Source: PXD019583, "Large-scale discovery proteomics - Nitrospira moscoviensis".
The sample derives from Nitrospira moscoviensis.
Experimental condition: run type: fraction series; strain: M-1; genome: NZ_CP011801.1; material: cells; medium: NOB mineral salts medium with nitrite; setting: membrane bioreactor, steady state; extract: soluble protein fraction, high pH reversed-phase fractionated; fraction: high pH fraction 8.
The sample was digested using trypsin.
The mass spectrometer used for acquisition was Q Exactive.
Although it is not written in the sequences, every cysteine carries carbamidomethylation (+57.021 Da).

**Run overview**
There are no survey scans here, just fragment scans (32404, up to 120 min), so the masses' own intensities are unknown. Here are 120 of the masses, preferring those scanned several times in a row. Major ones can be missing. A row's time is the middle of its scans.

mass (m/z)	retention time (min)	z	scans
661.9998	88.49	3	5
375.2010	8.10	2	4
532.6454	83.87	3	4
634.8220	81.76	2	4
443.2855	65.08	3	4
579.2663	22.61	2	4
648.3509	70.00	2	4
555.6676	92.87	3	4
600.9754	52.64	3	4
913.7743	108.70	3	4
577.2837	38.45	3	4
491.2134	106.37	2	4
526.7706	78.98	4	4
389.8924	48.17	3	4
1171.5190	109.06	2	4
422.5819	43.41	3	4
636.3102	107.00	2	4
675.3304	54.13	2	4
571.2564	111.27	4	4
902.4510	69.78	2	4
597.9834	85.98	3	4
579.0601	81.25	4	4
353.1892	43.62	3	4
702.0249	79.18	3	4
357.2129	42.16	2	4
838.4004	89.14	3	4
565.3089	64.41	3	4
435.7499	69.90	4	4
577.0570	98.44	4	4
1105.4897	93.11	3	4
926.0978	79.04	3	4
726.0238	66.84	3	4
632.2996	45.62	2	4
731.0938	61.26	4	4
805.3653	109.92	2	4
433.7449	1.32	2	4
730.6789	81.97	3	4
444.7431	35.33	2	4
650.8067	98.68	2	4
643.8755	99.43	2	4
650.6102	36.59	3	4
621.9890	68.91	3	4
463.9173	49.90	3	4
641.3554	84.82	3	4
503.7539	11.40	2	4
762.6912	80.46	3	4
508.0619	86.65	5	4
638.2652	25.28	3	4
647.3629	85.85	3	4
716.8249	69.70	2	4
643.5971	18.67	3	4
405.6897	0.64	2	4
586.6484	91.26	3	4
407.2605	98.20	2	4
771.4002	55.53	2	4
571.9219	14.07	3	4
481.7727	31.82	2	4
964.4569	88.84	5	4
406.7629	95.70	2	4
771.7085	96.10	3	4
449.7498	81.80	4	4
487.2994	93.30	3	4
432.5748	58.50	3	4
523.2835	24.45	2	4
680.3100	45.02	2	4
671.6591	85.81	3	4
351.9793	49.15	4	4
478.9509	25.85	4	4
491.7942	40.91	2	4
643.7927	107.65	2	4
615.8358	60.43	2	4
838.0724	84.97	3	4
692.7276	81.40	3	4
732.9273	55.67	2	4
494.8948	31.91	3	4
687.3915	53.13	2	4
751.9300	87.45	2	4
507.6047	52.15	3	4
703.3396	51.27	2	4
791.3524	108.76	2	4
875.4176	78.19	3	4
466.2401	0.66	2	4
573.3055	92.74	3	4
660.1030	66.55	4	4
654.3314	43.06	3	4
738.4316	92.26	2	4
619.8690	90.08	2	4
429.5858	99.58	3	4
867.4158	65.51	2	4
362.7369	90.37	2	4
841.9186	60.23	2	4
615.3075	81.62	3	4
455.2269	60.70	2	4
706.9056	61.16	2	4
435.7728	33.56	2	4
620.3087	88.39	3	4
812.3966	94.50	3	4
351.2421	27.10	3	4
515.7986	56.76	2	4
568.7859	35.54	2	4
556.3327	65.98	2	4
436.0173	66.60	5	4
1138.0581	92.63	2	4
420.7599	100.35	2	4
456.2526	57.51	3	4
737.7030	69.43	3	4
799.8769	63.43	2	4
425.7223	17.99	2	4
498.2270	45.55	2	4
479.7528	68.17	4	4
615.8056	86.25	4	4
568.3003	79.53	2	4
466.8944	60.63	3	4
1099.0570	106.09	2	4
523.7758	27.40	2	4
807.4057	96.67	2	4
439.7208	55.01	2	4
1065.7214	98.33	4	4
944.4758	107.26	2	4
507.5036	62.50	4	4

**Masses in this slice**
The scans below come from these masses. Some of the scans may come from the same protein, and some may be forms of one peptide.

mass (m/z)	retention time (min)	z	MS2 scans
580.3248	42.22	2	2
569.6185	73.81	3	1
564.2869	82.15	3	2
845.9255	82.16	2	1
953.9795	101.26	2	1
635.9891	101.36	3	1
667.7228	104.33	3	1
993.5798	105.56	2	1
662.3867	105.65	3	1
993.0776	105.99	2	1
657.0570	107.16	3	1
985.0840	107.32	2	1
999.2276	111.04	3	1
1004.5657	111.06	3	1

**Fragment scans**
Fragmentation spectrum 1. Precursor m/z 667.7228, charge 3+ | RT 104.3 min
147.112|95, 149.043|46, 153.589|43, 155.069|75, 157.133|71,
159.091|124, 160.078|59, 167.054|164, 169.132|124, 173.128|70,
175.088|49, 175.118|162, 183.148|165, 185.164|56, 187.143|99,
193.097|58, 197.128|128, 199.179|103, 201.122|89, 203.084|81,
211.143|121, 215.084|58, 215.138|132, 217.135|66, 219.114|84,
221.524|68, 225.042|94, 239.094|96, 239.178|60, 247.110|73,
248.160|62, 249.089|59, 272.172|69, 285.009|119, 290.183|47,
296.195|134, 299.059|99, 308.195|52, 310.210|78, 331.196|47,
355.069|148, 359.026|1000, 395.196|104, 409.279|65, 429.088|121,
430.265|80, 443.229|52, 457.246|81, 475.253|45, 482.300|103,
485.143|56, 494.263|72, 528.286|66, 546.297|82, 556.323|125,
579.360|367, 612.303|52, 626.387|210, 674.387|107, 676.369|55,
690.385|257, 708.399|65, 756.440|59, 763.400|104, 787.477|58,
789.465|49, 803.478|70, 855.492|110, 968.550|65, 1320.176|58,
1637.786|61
Ions assigned: 147.112 = y1, 248.160 = y2, 395.196 = y3, 494.263 = y4, 690.385 = y6, 803.478 = y7, 249.089 = b2, 475.253 = b4, 546.297 = b5, 756.440 = b7, 855.492 = b8, 331.196 = y3-CH4SO, 430.265 = y4-CH4SO, 626.387 = y6-CH4SO, 457.246 = b4-H2O, 482.300 = b5-CH4SO, 528.286 = b5-H2O, 968.550 = b9-H2O
Best hit: M[Oxidation]TILAPIVMVLLPVVM[Oxidation]TK
How sure: 0.99
From: Uncharacterized protein (NITMOv2_0732, A0A0K2G884)

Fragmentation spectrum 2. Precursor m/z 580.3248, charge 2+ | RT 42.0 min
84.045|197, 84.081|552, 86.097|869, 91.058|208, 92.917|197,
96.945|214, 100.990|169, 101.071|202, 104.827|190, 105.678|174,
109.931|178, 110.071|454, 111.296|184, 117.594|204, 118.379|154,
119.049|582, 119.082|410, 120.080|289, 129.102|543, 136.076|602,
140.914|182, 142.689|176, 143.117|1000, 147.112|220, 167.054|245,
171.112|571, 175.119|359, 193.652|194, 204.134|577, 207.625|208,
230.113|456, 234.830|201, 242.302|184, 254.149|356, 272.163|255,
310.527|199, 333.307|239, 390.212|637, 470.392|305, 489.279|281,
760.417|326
Ions assigned: 147.112 = y1, 204.134 = y2, 390.212 = y3, 489.279 = y4, 171.112 = b2, 272.163 = b3, 129.102 = y1-H2O, 254.149 = b3-H2O, 143.117 = a2, 84.045 = imm. Q-NH3, 84.081 = imm. K-NH3, 86.097 = imm. L/I, 101.071 = imm. Q
Best hit: AVTQGTIVWGK
How sure: 0.99
From: Uncharacterized protein (NITMOv2_0732, A0A0K2G884)

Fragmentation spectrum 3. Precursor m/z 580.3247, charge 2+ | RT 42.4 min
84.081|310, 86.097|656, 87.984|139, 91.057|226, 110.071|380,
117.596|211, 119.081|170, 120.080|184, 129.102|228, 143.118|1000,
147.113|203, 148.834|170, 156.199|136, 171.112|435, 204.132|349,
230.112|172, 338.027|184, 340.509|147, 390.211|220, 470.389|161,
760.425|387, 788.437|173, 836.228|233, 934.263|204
Same precursor as scan 2 and at about the same time. Shared peaks include that scan's b2, y1, y2 and y3.
Ions assigned: 147.113 = y1, 204.132 = y2, 390.211 = y3, 760.425 = y7, 171.112 = b2, 129.102 = y1-H2O, 143.118 = a2, 230.112 = int TQ, 84.081 = imm. K-NH3, 86.097 = imm. L/I
Best hit: AVTQGTIVWGK
How sure: 0.99
From: Uncharacterized protein (NITMOv2_0732, A0A0K2G884)

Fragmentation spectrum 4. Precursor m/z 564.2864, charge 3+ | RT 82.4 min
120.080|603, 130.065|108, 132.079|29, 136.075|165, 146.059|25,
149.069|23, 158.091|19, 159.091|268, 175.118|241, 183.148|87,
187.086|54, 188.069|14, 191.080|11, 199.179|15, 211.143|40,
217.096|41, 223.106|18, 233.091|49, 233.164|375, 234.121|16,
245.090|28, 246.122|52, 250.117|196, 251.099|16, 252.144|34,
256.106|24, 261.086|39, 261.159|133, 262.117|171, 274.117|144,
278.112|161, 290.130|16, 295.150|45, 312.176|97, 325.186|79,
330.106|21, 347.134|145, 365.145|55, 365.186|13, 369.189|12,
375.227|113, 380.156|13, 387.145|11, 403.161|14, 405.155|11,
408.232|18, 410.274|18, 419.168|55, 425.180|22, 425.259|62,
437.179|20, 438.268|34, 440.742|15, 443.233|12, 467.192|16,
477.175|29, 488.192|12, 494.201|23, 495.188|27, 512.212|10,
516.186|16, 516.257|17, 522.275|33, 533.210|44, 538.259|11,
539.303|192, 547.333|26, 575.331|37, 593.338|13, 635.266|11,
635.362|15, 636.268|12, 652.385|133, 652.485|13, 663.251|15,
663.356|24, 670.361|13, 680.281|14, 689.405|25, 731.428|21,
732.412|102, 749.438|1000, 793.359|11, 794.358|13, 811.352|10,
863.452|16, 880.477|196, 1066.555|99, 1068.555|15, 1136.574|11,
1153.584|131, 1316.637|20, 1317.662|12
Ions assigned: 175.118 = y1, 312.176 = y2, 425.259 = y3, 539.303 = y4, 652.385 = y5, 749.438 = y6, 880.477 = y7, 440.742 = y7++, 1066.555 = y8, 1153.584 = y9, 1316.637 = y10, 261.159 = b2, 538.259 = b4, 158.091 = y1-NH3, 295.150 = y2-NH3, 408.232 = y3-NH3, 522.275 = y4-NH3, 635.362 = y5-NH3, 732.412 = y6-NH3, 863.452 = y7-NH3, 793.359 = b6-H2O, 233.164 = a2, 183.148 = int PL-CO, 211.143 = int PL, 223.106 = int YS-CO, 233.091 = int YS-H2O, 234.121 = int FN-CO, 246.122 = int SW-CO, 250.117 = int NY-CO, 251.099 = int YS, 256.106 = int SW-H2O, 262.117 = int FN, 274.117 = int SW, 278.112 = int NY, 325.186 = int PLN, 347.134 = int NYS-H2O, 365.145 = int NYS, 387.145 = int SWM-H2O, 405.155 = int SWM, 419.168 = int YSW-H2O, 425.180 = int FNY, 437.179 = int YSW, 438.268 = int PLNL, 512.212 = int FNYS, 575.331 = int PLNLH, 120.080 = imm. F, 136.075 = imm. Y, 159.091 = imm. W
Best hit: IFNYSWMPLNLHR
How sure: 0.99
From: Uncharacterized protein (NITMOv2_0732, A0A0K2G884)

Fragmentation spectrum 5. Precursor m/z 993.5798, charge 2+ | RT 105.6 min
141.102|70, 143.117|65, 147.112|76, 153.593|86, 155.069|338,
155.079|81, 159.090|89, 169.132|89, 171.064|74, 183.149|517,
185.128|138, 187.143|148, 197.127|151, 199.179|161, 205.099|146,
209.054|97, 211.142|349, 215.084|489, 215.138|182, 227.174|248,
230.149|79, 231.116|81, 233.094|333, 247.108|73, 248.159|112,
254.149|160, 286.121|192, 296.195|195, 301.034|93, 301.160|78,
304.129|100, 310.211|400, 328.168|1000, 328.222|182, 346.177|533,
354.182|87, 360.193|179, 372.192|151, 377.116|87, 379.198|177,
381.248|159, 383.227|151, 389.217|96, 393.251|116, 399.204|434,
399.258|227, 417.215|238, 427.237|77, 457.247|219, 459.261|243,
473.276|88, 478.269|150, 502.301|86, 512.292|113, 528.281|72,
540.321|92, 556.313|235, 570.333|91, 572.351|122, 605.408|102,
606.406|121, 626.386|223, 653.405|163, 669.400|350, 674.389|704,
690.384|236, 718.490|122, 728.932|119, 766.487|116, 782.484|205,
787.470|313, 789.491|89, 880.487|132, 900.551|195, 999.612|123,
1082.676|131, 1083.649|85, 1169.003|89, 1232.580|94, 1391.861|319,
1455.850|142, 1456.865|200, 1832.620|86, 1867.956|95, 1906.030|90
Ions assigned: 147.112 = y1, 248.159 = y2, 379.198 = y3, 478.269 = y4, 674.389 = y6, 787.470 = y7, 900.551 = y8, 999.612 = y9, 1455.850 = y13, 233.094 = b2, 346.177 = b3, 459.261 = b4, 230.149 = y2-H2O, 1391.861 = y13-CH4SO, 215.084 = b2-H2O, 328.168 = b3-H2O, 512.292 = b5-H2O, 205.099 = a2, 296.195 = int PVV, 310.211 = int PIV, 328.222 = int TIL, 360.193 = int IVM[Oxidation], 381.248 = int APIV, 399.258 = int TILA, 427.237 = int PVVM, 457.247 = int PIVM[Oxidation], 473.276 = int M[Oxidation]VLL, 528.281 = int PVVMT, 556.313 = int PIVM[Oxidation]V, 669.400 = int PIVM[Oxidation]VL, 1456.865 = y13 13C
Best hit: MTILAPIVM[Oxidation]VLLPVVMTK as its M+1 isotope
How sure: 0.99
From: Uncharacterized protein (NITMOv2_0732, A0A0K2G884)

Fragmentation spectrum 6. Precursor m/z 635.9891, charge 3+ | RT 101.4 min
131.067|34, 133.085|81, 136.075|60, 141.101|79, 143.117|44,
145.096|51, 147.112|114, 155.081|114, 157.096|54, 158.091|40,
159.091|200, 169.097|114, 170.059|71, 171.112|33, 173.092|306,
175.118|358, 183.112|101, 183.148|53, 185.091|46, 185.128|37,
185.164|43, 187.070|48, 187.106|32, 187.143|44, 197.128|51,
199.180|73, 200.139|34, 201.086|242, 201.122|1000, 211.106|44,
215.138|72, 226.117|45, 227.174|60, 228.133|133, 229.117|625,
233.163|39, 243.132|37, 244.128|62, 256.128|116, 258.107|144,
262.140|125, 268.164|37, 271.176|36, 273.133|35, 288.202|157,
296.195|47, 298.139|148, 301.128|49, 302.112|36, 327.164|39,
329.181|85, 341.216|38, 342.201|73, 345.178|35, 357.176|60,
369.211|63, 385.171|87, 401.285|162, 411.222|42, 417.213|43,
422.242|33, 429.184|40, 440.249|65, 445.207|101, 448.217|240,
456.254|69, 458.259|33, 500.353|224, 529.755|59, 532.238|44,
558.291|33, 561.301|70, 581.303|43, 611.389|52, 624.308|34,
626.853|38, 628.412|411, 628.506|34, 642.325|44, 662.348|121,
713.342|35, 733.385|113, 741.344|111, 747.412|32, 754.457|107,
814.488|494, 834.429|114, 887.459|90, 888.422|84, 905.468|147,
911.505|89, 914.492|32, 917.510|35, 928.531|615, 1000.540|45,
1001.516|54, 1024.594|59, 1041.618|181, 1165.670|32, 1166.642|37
Ions assigned: 147.112 = y1, 262.140 = y2, 448.217 = y3, 561.301 = y4, 662.348 = y5, 733.385 = y6, 834.429 = y7, 905.468 = y8, 201.086 = b2, 258.107 = b3, 357.176 = b4, 741.344 = b8, 244.128 = y2-H2O, 887.459 = y8-H2O, 1000.540 = y9-H2O, 173.092 = a2, 329.181 = a4, 713.342 = a8, 256.128 = int SPA, 298.139 = int PAE, 345.178 = int ATAT, 385.171 = int SPAE, 445.207 = int PAEF, 558.291 = int PAEFL, 159.091 = imm. W
Best hit: AEGVSPAEFLATATLWDK
How sure: 0.99
From: Uncharacterized protein (NITMOv2_0732, A0A0K2G884)

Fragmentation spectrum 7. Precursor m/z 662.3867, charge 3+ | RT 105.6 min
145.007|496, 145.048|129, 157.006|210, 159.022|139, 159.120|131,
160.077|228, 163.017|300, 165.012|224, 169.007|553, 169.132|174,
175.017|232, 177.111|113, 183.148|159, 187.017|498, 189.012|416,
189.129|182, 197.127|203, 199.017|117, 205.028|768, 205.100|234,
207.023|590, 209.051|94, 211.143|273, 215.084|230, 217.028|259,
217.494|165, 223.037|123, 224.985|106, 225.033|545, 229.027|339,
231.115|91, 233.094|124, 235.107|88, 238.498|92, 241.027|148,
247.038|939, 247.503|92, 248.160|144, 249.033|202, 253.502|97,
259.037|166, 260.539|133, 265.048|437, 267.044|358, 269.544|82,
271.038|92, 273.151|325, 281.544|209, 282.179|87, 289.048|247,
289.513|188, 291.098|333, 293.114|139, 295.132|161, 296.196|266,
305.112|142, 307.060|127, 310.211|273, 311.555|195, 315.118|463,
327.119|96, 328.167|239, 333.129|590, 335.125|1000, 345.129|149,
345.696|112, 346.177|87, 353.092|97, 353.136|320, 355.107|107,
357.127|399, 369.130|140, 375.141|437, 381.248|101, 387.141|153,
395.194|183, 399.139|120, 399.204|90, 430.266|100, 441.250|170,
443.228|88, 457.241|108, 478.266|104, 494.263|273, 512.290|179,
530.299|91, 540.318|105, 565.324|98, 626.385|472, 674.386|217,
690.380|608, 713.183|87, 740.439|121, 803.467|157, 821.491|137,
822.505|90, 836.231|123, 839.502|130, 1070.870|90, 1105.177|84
Compared with scan 1, this peptide measures about 16.01 Da lighter. The peaks in common include that scan's y2, y3, y4, y6 and y7. Moved by the same mass: scan 1's b5 to 530.299, b7 to 740.439, b8 to 839.502.
Ions assigned: 248.160 = y2, 395.194 = y3, 494.263 = y4, 690.380 = y6, 345.696 = y6++, 803.467 = y7, 233.094 = b2, 346.177 = b3, 530.299 = b5, 740.439 = b7, 839.502 = b8, 430.266 = y4-CH4SO, 626.385 = y6-CH4SO, 565.324 = y10-NH3++, 215.084 = b2-H2O, 328.167 = b3-H2O, 441.250 = b4-H2O, 512.290 = b5-H2O, 821.491 = b8-H2O, 205.100 = a2
Best hit: MTILAPIVMVLLPVVM[Oxidation]TK
How sure: 0.90
From: Uncharacterized protein (NITMOv2_0732, A0A0K2G884)

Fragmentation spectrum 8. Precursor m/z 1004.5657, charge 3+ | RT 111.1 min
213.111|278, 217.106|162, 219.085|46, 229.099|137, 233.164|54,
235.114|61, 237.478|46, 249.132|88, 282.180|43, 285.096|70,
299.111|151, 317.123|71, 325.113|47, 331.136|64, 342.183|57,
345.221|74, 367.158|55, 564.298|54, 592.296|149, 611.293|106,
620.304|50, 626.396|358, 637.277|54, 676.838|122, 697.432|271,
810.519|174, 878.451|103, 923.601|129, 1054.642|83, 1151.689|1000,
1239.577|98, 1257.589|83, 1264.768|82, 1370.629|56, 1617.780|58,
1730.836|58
Ions assigned: 345.221 = y3, 626.396 = y6, 697.432 = y7, 810.519 = y8, 923.601 = y9, 1054.642 = y10, 1151.689 = y11, 1264.768 = y12, 592.296 = b5, 564.298 = a5, 229.099 = int PM, 282.180 = int LAP, 342.183 = int LPM
Best hit: VLTDYP[Oxidation]APDPTSLVFLLPMLLAPAILGR as its M+2 isotope
How sure: 0.30
Other contenders: VLTDYPAP[Oxidation]DPTSLVFLLPMLLAPAILGR as its M+2 isotope (0.30); VLTDYPAPDP[Oxidation]TSLVFLLPMLLAPAILGR as its M+2 isotope (0.30)
Same sequence; the site is what is uncertain.
From: Uncharacterized protein (NITMOv2_0732, A0A0K2G884)

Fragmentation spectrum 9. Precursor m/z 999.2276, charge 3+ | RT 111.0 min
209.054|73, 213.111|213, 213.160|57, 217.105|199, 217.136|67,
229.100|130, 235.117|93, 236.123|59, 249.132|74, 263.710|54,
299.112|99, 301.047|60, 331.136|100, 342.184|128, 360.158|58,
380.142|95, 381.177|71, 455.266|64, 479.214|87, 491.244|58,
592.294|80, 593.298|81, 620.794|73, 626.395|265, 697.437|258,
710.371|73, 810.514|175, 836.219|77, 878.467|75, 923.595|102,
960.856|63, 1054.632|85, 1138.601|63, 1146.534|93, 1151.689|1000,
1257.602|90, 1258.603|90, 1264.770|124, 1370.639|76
Ions assigned: 626.395 = y6, 697.437 = y7, 810.514 = y8, 923.595 = y9, 1054.632 = y10, 1151.689 = y11, 1264.770 = y12, 213.160 = b2, 592.294 = b5, 1257.602 = b12, 229.100 = int PM, 342.184 = int LPM, 380.142 = int TDY, 381.177 = int PAPD, 455.266 = int LLPM, 593.298 = b5 13C, 1258.603 = b12 13C
Best hit: VLTDYPAPDPTSLVFLLPMLLAPAILGR as its M+2 isotope
How sure: 0.90
From: Uncharacterized protein (NITMOv2_0732, A0A0K2G884)

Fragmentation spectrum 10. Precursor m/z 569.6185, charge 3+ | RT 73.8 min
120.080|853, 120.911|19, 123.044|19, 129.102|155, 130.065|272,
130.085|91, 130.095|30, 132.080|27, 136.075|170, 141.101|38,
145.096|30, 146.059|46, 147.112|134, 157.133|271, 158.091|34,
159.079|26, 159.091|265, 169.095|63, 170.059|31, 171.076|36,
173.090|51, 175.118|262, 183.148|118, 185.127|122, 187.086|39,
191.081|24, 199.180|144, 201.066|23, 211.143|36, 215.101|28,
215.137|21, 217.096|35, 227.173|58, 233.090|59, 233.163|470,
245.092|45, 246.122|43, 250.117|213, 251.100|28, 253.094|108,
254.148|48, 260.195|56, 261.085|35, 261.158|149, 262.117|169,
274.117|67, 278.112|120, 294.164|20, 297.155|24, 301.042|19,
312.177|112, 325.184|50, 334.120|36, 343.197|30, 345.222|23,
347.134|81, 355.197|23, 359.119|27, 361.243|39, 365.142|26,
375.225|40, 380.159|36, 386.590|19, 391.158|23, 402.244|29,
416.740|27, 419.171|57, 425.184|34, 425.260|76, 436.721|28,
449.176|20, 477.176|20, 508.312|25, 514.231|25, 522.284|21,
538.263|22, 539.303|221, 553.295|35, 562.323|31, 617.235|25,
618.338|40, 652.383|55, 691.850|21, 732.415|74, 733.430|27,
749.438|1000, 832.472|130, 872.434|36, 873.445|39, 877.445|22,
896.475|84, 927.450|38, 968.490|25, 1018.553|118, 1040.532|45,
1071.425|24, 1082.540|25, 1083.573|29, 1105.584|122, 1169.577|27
Compared with scan 4, this peptide measures about 16.00 Da heavier. The peaks in common include scan 4's b2, b4, y1, y2, y3, y4, y5 and y6. Shifted by that mass: scan 4's y7 to 896.475, y9 to 1169.577.
Ions assigned: 175.118 = y1, 312.177 = y2, 425.260 = y3, 539.303 = y4, 652.383 = y5, 749.438 = y6, 375.225 = y6++, 896.475 = y7, 1169.577 = y9, 261.158 = b2, 538.263 = b4, 158.091 = y1-NH3, 294.164 = y2-H2O, 732.415 = y6-NH3, 832.472 = y7-CH4SO, 1018.553 = y8-CH4SO, 1105.584 = y9-CH4SO, 233.163 = a2, 183.148 = int PL-CO, 211.143 = int PL, 233.090 = int YS-H2O, 245.092 = int M[Oxidation]P, 246.122 = int SW-CO, 250.117 = int NY-CO, 251.100 = int YS, 262.117 = int FN, 274.117 = int SW, 278.112 = int NY, 325.184 = int PLN, 334.120 = int WM[Oxidation], 347.134 = int NYS-H2O, 365.142 = int NYS, 120.080 = imm. F, 136.075 = imm. Y, 159.091 = imm. W
Best hit: IFNYSWM[Oxidation]PLNLHR
How sure: 0.99
From: Uncharacterized protein (NITMOv2_0732, A0A0K2G884)

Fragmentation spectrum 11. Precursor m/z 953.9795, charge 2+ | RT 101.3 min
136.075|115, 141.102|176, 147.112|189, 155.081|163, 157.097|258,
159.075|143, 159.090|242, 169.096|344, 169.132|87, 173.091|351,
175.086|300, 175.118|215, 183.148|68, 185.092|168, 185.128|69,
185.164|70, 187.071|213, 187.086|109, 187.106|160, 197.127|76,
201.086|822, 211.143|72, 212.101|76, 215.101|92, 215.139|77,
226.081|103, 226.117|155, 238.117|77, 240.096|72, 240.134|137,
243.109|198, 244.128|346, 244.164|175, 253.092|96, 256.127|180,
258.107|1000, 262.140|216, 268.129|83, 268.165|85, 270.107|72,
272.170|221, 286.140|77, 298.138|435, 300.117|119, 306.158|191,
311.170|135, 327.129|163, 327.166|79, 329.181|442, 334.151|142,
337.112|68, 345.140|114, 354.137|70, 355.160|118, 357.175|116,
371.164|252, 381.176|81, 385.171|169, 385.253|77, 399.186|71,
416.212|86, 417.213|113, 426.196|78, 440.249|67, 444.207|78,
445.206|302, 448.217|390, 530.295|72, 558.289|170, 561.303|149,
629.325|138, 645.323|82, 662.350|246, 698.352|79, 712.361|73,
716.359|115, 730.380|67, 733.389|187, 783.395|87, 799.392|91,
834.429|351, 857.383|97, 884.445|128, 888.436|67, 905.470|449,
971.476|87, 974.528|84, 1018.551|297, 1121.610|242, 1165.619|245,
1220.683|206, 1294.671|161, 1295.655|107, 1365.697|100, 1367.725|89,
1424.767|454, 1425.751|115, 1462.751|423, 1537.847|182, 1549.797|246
Ions assigned: 147.112 = y1, 262.140 = y2, 448.217 = y3, 561.303 = y4, 662.350 = y5, 733.389 = y6, 834.429 = y7, 905.470 = y8, 1018.551 = y9, 1165.619 = y10, 1294.671 = y11, 1365.697 = y12, 1462.751 = y13, 1549.797 = y14, 201.086 = b2, 258.107 = b3, 357.175 = b4, 444.207 = b5, 244.128 = y2-H2O, 645.323 = y5-NH3, 716.359 = y6-NH3, 888.436 = y8-NH3, 240.096 = b3-H2O, 426.196 = b5-H2O, 173.091 = a2, 329.181 = a4, 416.212 = a5, 238.117 = int SPA-H2O, 256.127 = int SPA, 268.129 = int EGV-H2O, 286.140 = int EGV, 298.138 = int PAE, 385.171 = int SPAE, 445.206 = int PAEF, 558.289 = int PAEFL, 629.325 = int PAEFLA, 159.090 = imm. W
Best hit: AEGVSPAEFLATATLWDK as its M+1 isotope
How sure: 0.99
From: Uncharacterized protein (NITMOv2_0732, A0A0K2G884)

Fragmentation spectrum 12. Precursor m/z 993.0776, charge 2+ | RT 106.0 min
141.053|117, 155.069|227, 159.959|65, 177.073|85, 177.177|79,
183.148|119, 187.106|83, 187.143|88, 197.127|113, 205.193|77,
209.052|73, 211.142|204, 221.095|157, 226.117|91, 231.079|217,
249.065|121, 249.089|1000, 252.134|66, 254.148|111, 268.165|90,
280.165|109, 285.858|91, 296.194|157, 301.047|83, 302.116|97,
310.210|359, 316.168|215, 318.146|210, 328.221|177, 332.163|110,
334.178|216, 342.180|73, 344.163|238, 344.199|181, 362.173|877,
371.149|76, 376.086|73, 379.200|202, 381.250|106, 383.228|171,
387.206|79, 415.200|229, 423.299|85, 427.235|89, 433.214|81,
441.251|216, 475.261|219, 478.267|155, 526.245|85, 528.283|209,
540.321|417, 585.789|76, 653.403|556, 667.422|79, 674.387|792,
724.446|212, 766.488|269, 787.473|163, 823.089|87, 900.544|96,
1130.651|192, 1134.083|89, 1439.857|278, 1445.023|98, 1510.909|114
Against scan 1, this peptide measures about 16.01 Da lighter. Shared peaks include scan 1's b2 and b4. Shifted by that mass: that scan's y4 to 478.267, y6 to 674.387, y7 to 787.473.
Ions assigned: 379.200 = y3, 478.267 = y4, 674.387 = y6, 787.473 = y7, 900.544 = y8, 1130.651 = y10, 1439.857 = y13, 1510.909 = y14, 249.089 = b2, 362.173 = b3, 475.261 = b4, 231.079 = b2-H2O, 344.163 = b3-H2O, 528.283 = b5-H2O, 221.095 = a2, 334.178 = a3, 183.148 = int PI-CO, 197.127 = int PV, 211.142 = int PI, 296.194 = int PVV, 310.210 = int PIV, 328.221 = int TIL, 332.163 = int VMT, 344.199 = int IVM, 381.250 = int APIV, 427.235 = int PVVM, 441.251 = int PIVM, 540.321 = int PIVMV, 653.403 = int PIVMVL
Best hit: M[Oxidation]TILAPIVMVLLPVVMTK
How sure: 0.99
From: Uncharacterized protein (NITMOv2_0732, A0A0K2G884)

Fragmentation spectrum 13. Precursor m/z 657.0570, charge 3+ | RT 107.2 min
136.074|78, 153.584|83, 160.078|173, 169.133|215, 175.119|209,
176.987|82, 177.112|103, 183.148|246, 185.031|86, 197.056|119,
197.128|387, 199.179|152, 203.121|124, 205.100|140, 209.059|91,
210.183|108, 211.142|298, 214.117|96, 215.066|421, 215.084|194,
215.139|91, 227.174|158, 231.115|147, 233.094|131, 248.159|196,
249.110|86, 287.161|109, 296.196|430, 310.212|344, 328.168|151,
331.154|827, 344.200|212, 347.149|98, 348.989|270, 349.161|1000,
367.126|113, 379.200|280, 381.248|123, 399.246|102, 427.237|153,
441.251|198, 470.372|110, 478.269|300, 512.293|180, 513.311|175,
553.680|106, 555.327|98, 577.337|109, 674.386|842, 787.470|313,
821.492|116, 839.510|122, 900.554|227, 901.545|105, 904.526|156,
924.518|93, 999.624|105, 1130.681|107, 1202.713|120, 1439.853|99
Relative to scan 7, the neutral mass is about 15.99 Da lighter. Shared peaks include scan 7's b2, b8 and y2. Moved by the same mass: that scan's y3 to 379.200, y4 to 478.269, y6 to 674.386, y7 to 787.470.
Ions assigned: 248.159 = y2, 379.200 = y3, 478.269 = y4, 577.337 = y5, 674.386 = y6, 787.470 = y7, 900.554 = y8, 999.624 = y9, 1439.853 = y13, 233.094 = b2, 839.510 = b8, 215.084 = b2-H2O, 328.168 = b3-H2O, 441.251 = b4-H2O, 512.293 = b5-H2O, 821.492 = b8-H2O, 205.100 = a2, 296.196 = int PVV, 310.212 = int PIV, 344.200 = int IVM, 381.248 = int APIV, 427.237 = int PVVM
Best hit: MTILAPIVMVLLPVVMTK
How sure: 0.99
From: Uncharacterized protein (NITMOv2_0732, A0A0K2G884)

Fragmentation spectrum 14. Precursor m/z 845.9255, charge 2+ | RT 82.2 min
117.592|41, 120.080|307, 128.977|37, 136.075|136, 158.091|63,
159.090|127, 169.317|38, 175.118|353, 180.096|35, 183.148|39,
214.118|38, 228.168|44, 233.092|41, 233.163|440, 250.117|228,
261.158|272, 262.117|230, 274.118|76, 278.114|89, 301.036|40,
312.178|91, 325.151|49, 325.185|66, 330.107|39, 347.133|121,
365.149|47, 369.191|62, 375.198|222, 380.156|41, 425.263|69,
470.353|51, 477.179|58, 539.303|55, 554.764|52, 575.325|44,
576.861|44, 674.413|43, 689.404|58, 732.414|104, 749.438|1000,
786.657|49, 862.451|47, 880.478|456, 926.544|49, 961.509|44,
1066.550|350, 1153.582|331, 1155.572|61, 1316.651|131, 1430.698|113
Same neutral mass as scan 4, at another charge and at about the same time. Recurring here: that scan's y2, y3, y4, y6, y7, y8, y9 and y10.
Ions assigned: 175.118 = y1, 312.178 = y2, 425.263 = y3, 539.303 = y4, 749.438 = y6, 880.478 = y7, 1066.550 = y8, 1153.582 = y9, 1316.651 = y10, 1430.698 = y11, 261.158 = b2, 375.198 = b3, 158.091 = y1-NH3, 732.414 = y6-NH3, 233.163 = a2, 250.117 = int NY-CO, 262.117 = int FN, 274.118 = int SW, 278.114 = int NY, 325.185 = int PLN, 575.325 = int PLNLH, 120.080 = imm. F, 136.075 = imm. Y, 159.090 = imm. W
Best hit: IFNYSWMPLNLHR
How sure: 0.99
From: Uncharacterized protein (NITMOv2_0732, A0A0K2G884)

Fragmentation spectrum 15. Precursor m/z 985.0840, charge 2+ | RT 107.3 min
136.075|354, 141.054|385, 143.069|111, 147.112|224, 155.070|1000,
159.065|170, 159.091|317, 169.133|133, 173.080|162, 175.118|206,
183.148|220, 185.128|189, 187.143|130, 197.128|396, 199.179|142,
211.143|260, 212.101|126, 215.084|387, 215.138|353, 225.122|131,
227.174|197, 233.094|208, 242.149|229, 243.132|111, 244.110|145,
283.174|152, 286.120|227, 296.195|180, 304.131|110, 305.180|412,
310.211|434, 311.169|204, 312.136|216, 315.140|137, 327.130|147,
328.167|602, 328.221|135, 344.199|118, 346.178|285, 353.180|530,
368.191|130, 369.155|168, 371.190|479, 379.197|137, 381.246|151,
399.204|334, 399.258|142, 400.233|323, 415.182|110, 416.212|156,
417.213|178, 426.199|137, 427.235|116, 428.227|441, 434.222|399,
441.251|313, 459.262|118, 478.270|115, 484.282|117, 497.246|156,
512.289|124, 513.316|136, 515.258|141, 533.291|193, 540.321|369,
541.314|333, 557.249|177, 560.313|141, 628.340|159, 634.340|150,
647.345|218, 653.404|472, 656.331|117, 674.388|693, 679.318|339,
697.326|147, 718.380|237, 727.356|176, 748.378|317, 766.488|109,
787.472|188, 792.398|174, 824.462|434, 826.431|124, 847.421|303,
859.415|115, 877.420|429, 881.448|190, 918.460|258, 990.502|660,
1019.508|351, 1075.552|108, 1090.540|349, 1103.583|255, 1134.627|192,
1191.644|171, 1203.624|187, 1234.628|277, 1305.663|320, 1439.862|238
The same neutral mass as scan 13, at another charge and at about the same time. Shared peaks include scan 13's b2, y3, y4, y6, y7 and y13.
Ions assigned: 147.112 = y1, 379.197 = y3, 478.270 = y4, 674.388 = y6, 787.472 = y7, 1439.862 = y13, 233.094 = b2, 346.178 = b3, 459.262 = b4, 560.313 = y5-NH3, 215.084 = b2-H2O, 328.167 = b3-H2O, 441.251 = b4-H2O, 512.289 = b5-H2O
Best hit: MTILAPIVMVLLPVVMTK
How sure: 0.99
From: Uncharacterized protein (NITMOv2_0732, A0A0K2G884)

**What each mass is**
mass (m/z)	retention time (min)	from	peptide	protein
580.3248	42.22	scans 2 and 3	AVTQGTIVWGK	Uncharacterized protein (A0A0K2G884)
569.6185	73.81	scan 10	IFNYSWM[Oxidation]PLNLHR	Uncharacterized protein (A0A0K2G884)
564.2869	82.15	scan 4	IFNYSWMPLNLHR	Uncharacterized protein (A0A0K2G884)
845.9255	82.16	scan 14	IFNYSWMPLNLHR	Uncharacterized protein (A0A0K2G884)
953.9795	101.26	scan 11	AEGVSPAEFLATATLWDK as its M+1 isotope	Uncharacterized protein (A0A0K2G884)
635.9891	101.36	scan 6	AEGVSPAEFLATATLWDK	Uncharacterized protein (A0A0K2G884)
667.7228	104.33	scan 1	M[Oxidation]TILAPIVMVLLPVVM[Oxidation]TK	Uncharacterized protein (A0A0K2G884)
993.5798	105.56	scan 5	MTILAPIVM[Oxidation]VLLPVVMTK as its M+1 isotope	Uncharacterized protein (A0A0K2G884)
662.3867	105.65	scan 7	MTILAPIVMVLLPVVM[Oxidation]TK	Uncharacterized protein (A0A0K2G884)
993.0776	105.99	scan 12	M[Oxidation]TILAPIVMVLLPVVMTK	Uncharacterized protein (A0A0K2G884)
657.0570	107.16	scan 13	MTILAPIVMVLLPVVMTK	Uncharacterized protein (A0A0K2G884)
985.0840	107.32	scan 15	MTILAPIVMVLLPVVMTK	Uncharacterized protein (A0A0K2G884)
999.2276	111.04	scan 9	VLTDYPAPDPTSLVFLLPMLLAPAILGR as its M+2 isotope	Uncharacterized protein (A0A0K2G884)
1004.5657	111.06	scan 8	VLTDYP[Oxidation]APDPTSLVFLLPMLLAPAILGR as its M+2 isotope (site uncertain)	Uncharacterized protein (A0A0K2G884)

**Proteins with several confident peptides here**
- Scans 1, 2, 3, 4, 5, 6, 7, 8, 9, 10, 11, 12, 13, 14 and 15: 5 peptides of Uncharacterized protein (NITMOv2_0732, A0A0K2G884). These scans cover residues 191-221, 335-380 and 459-469 of its 567 residues.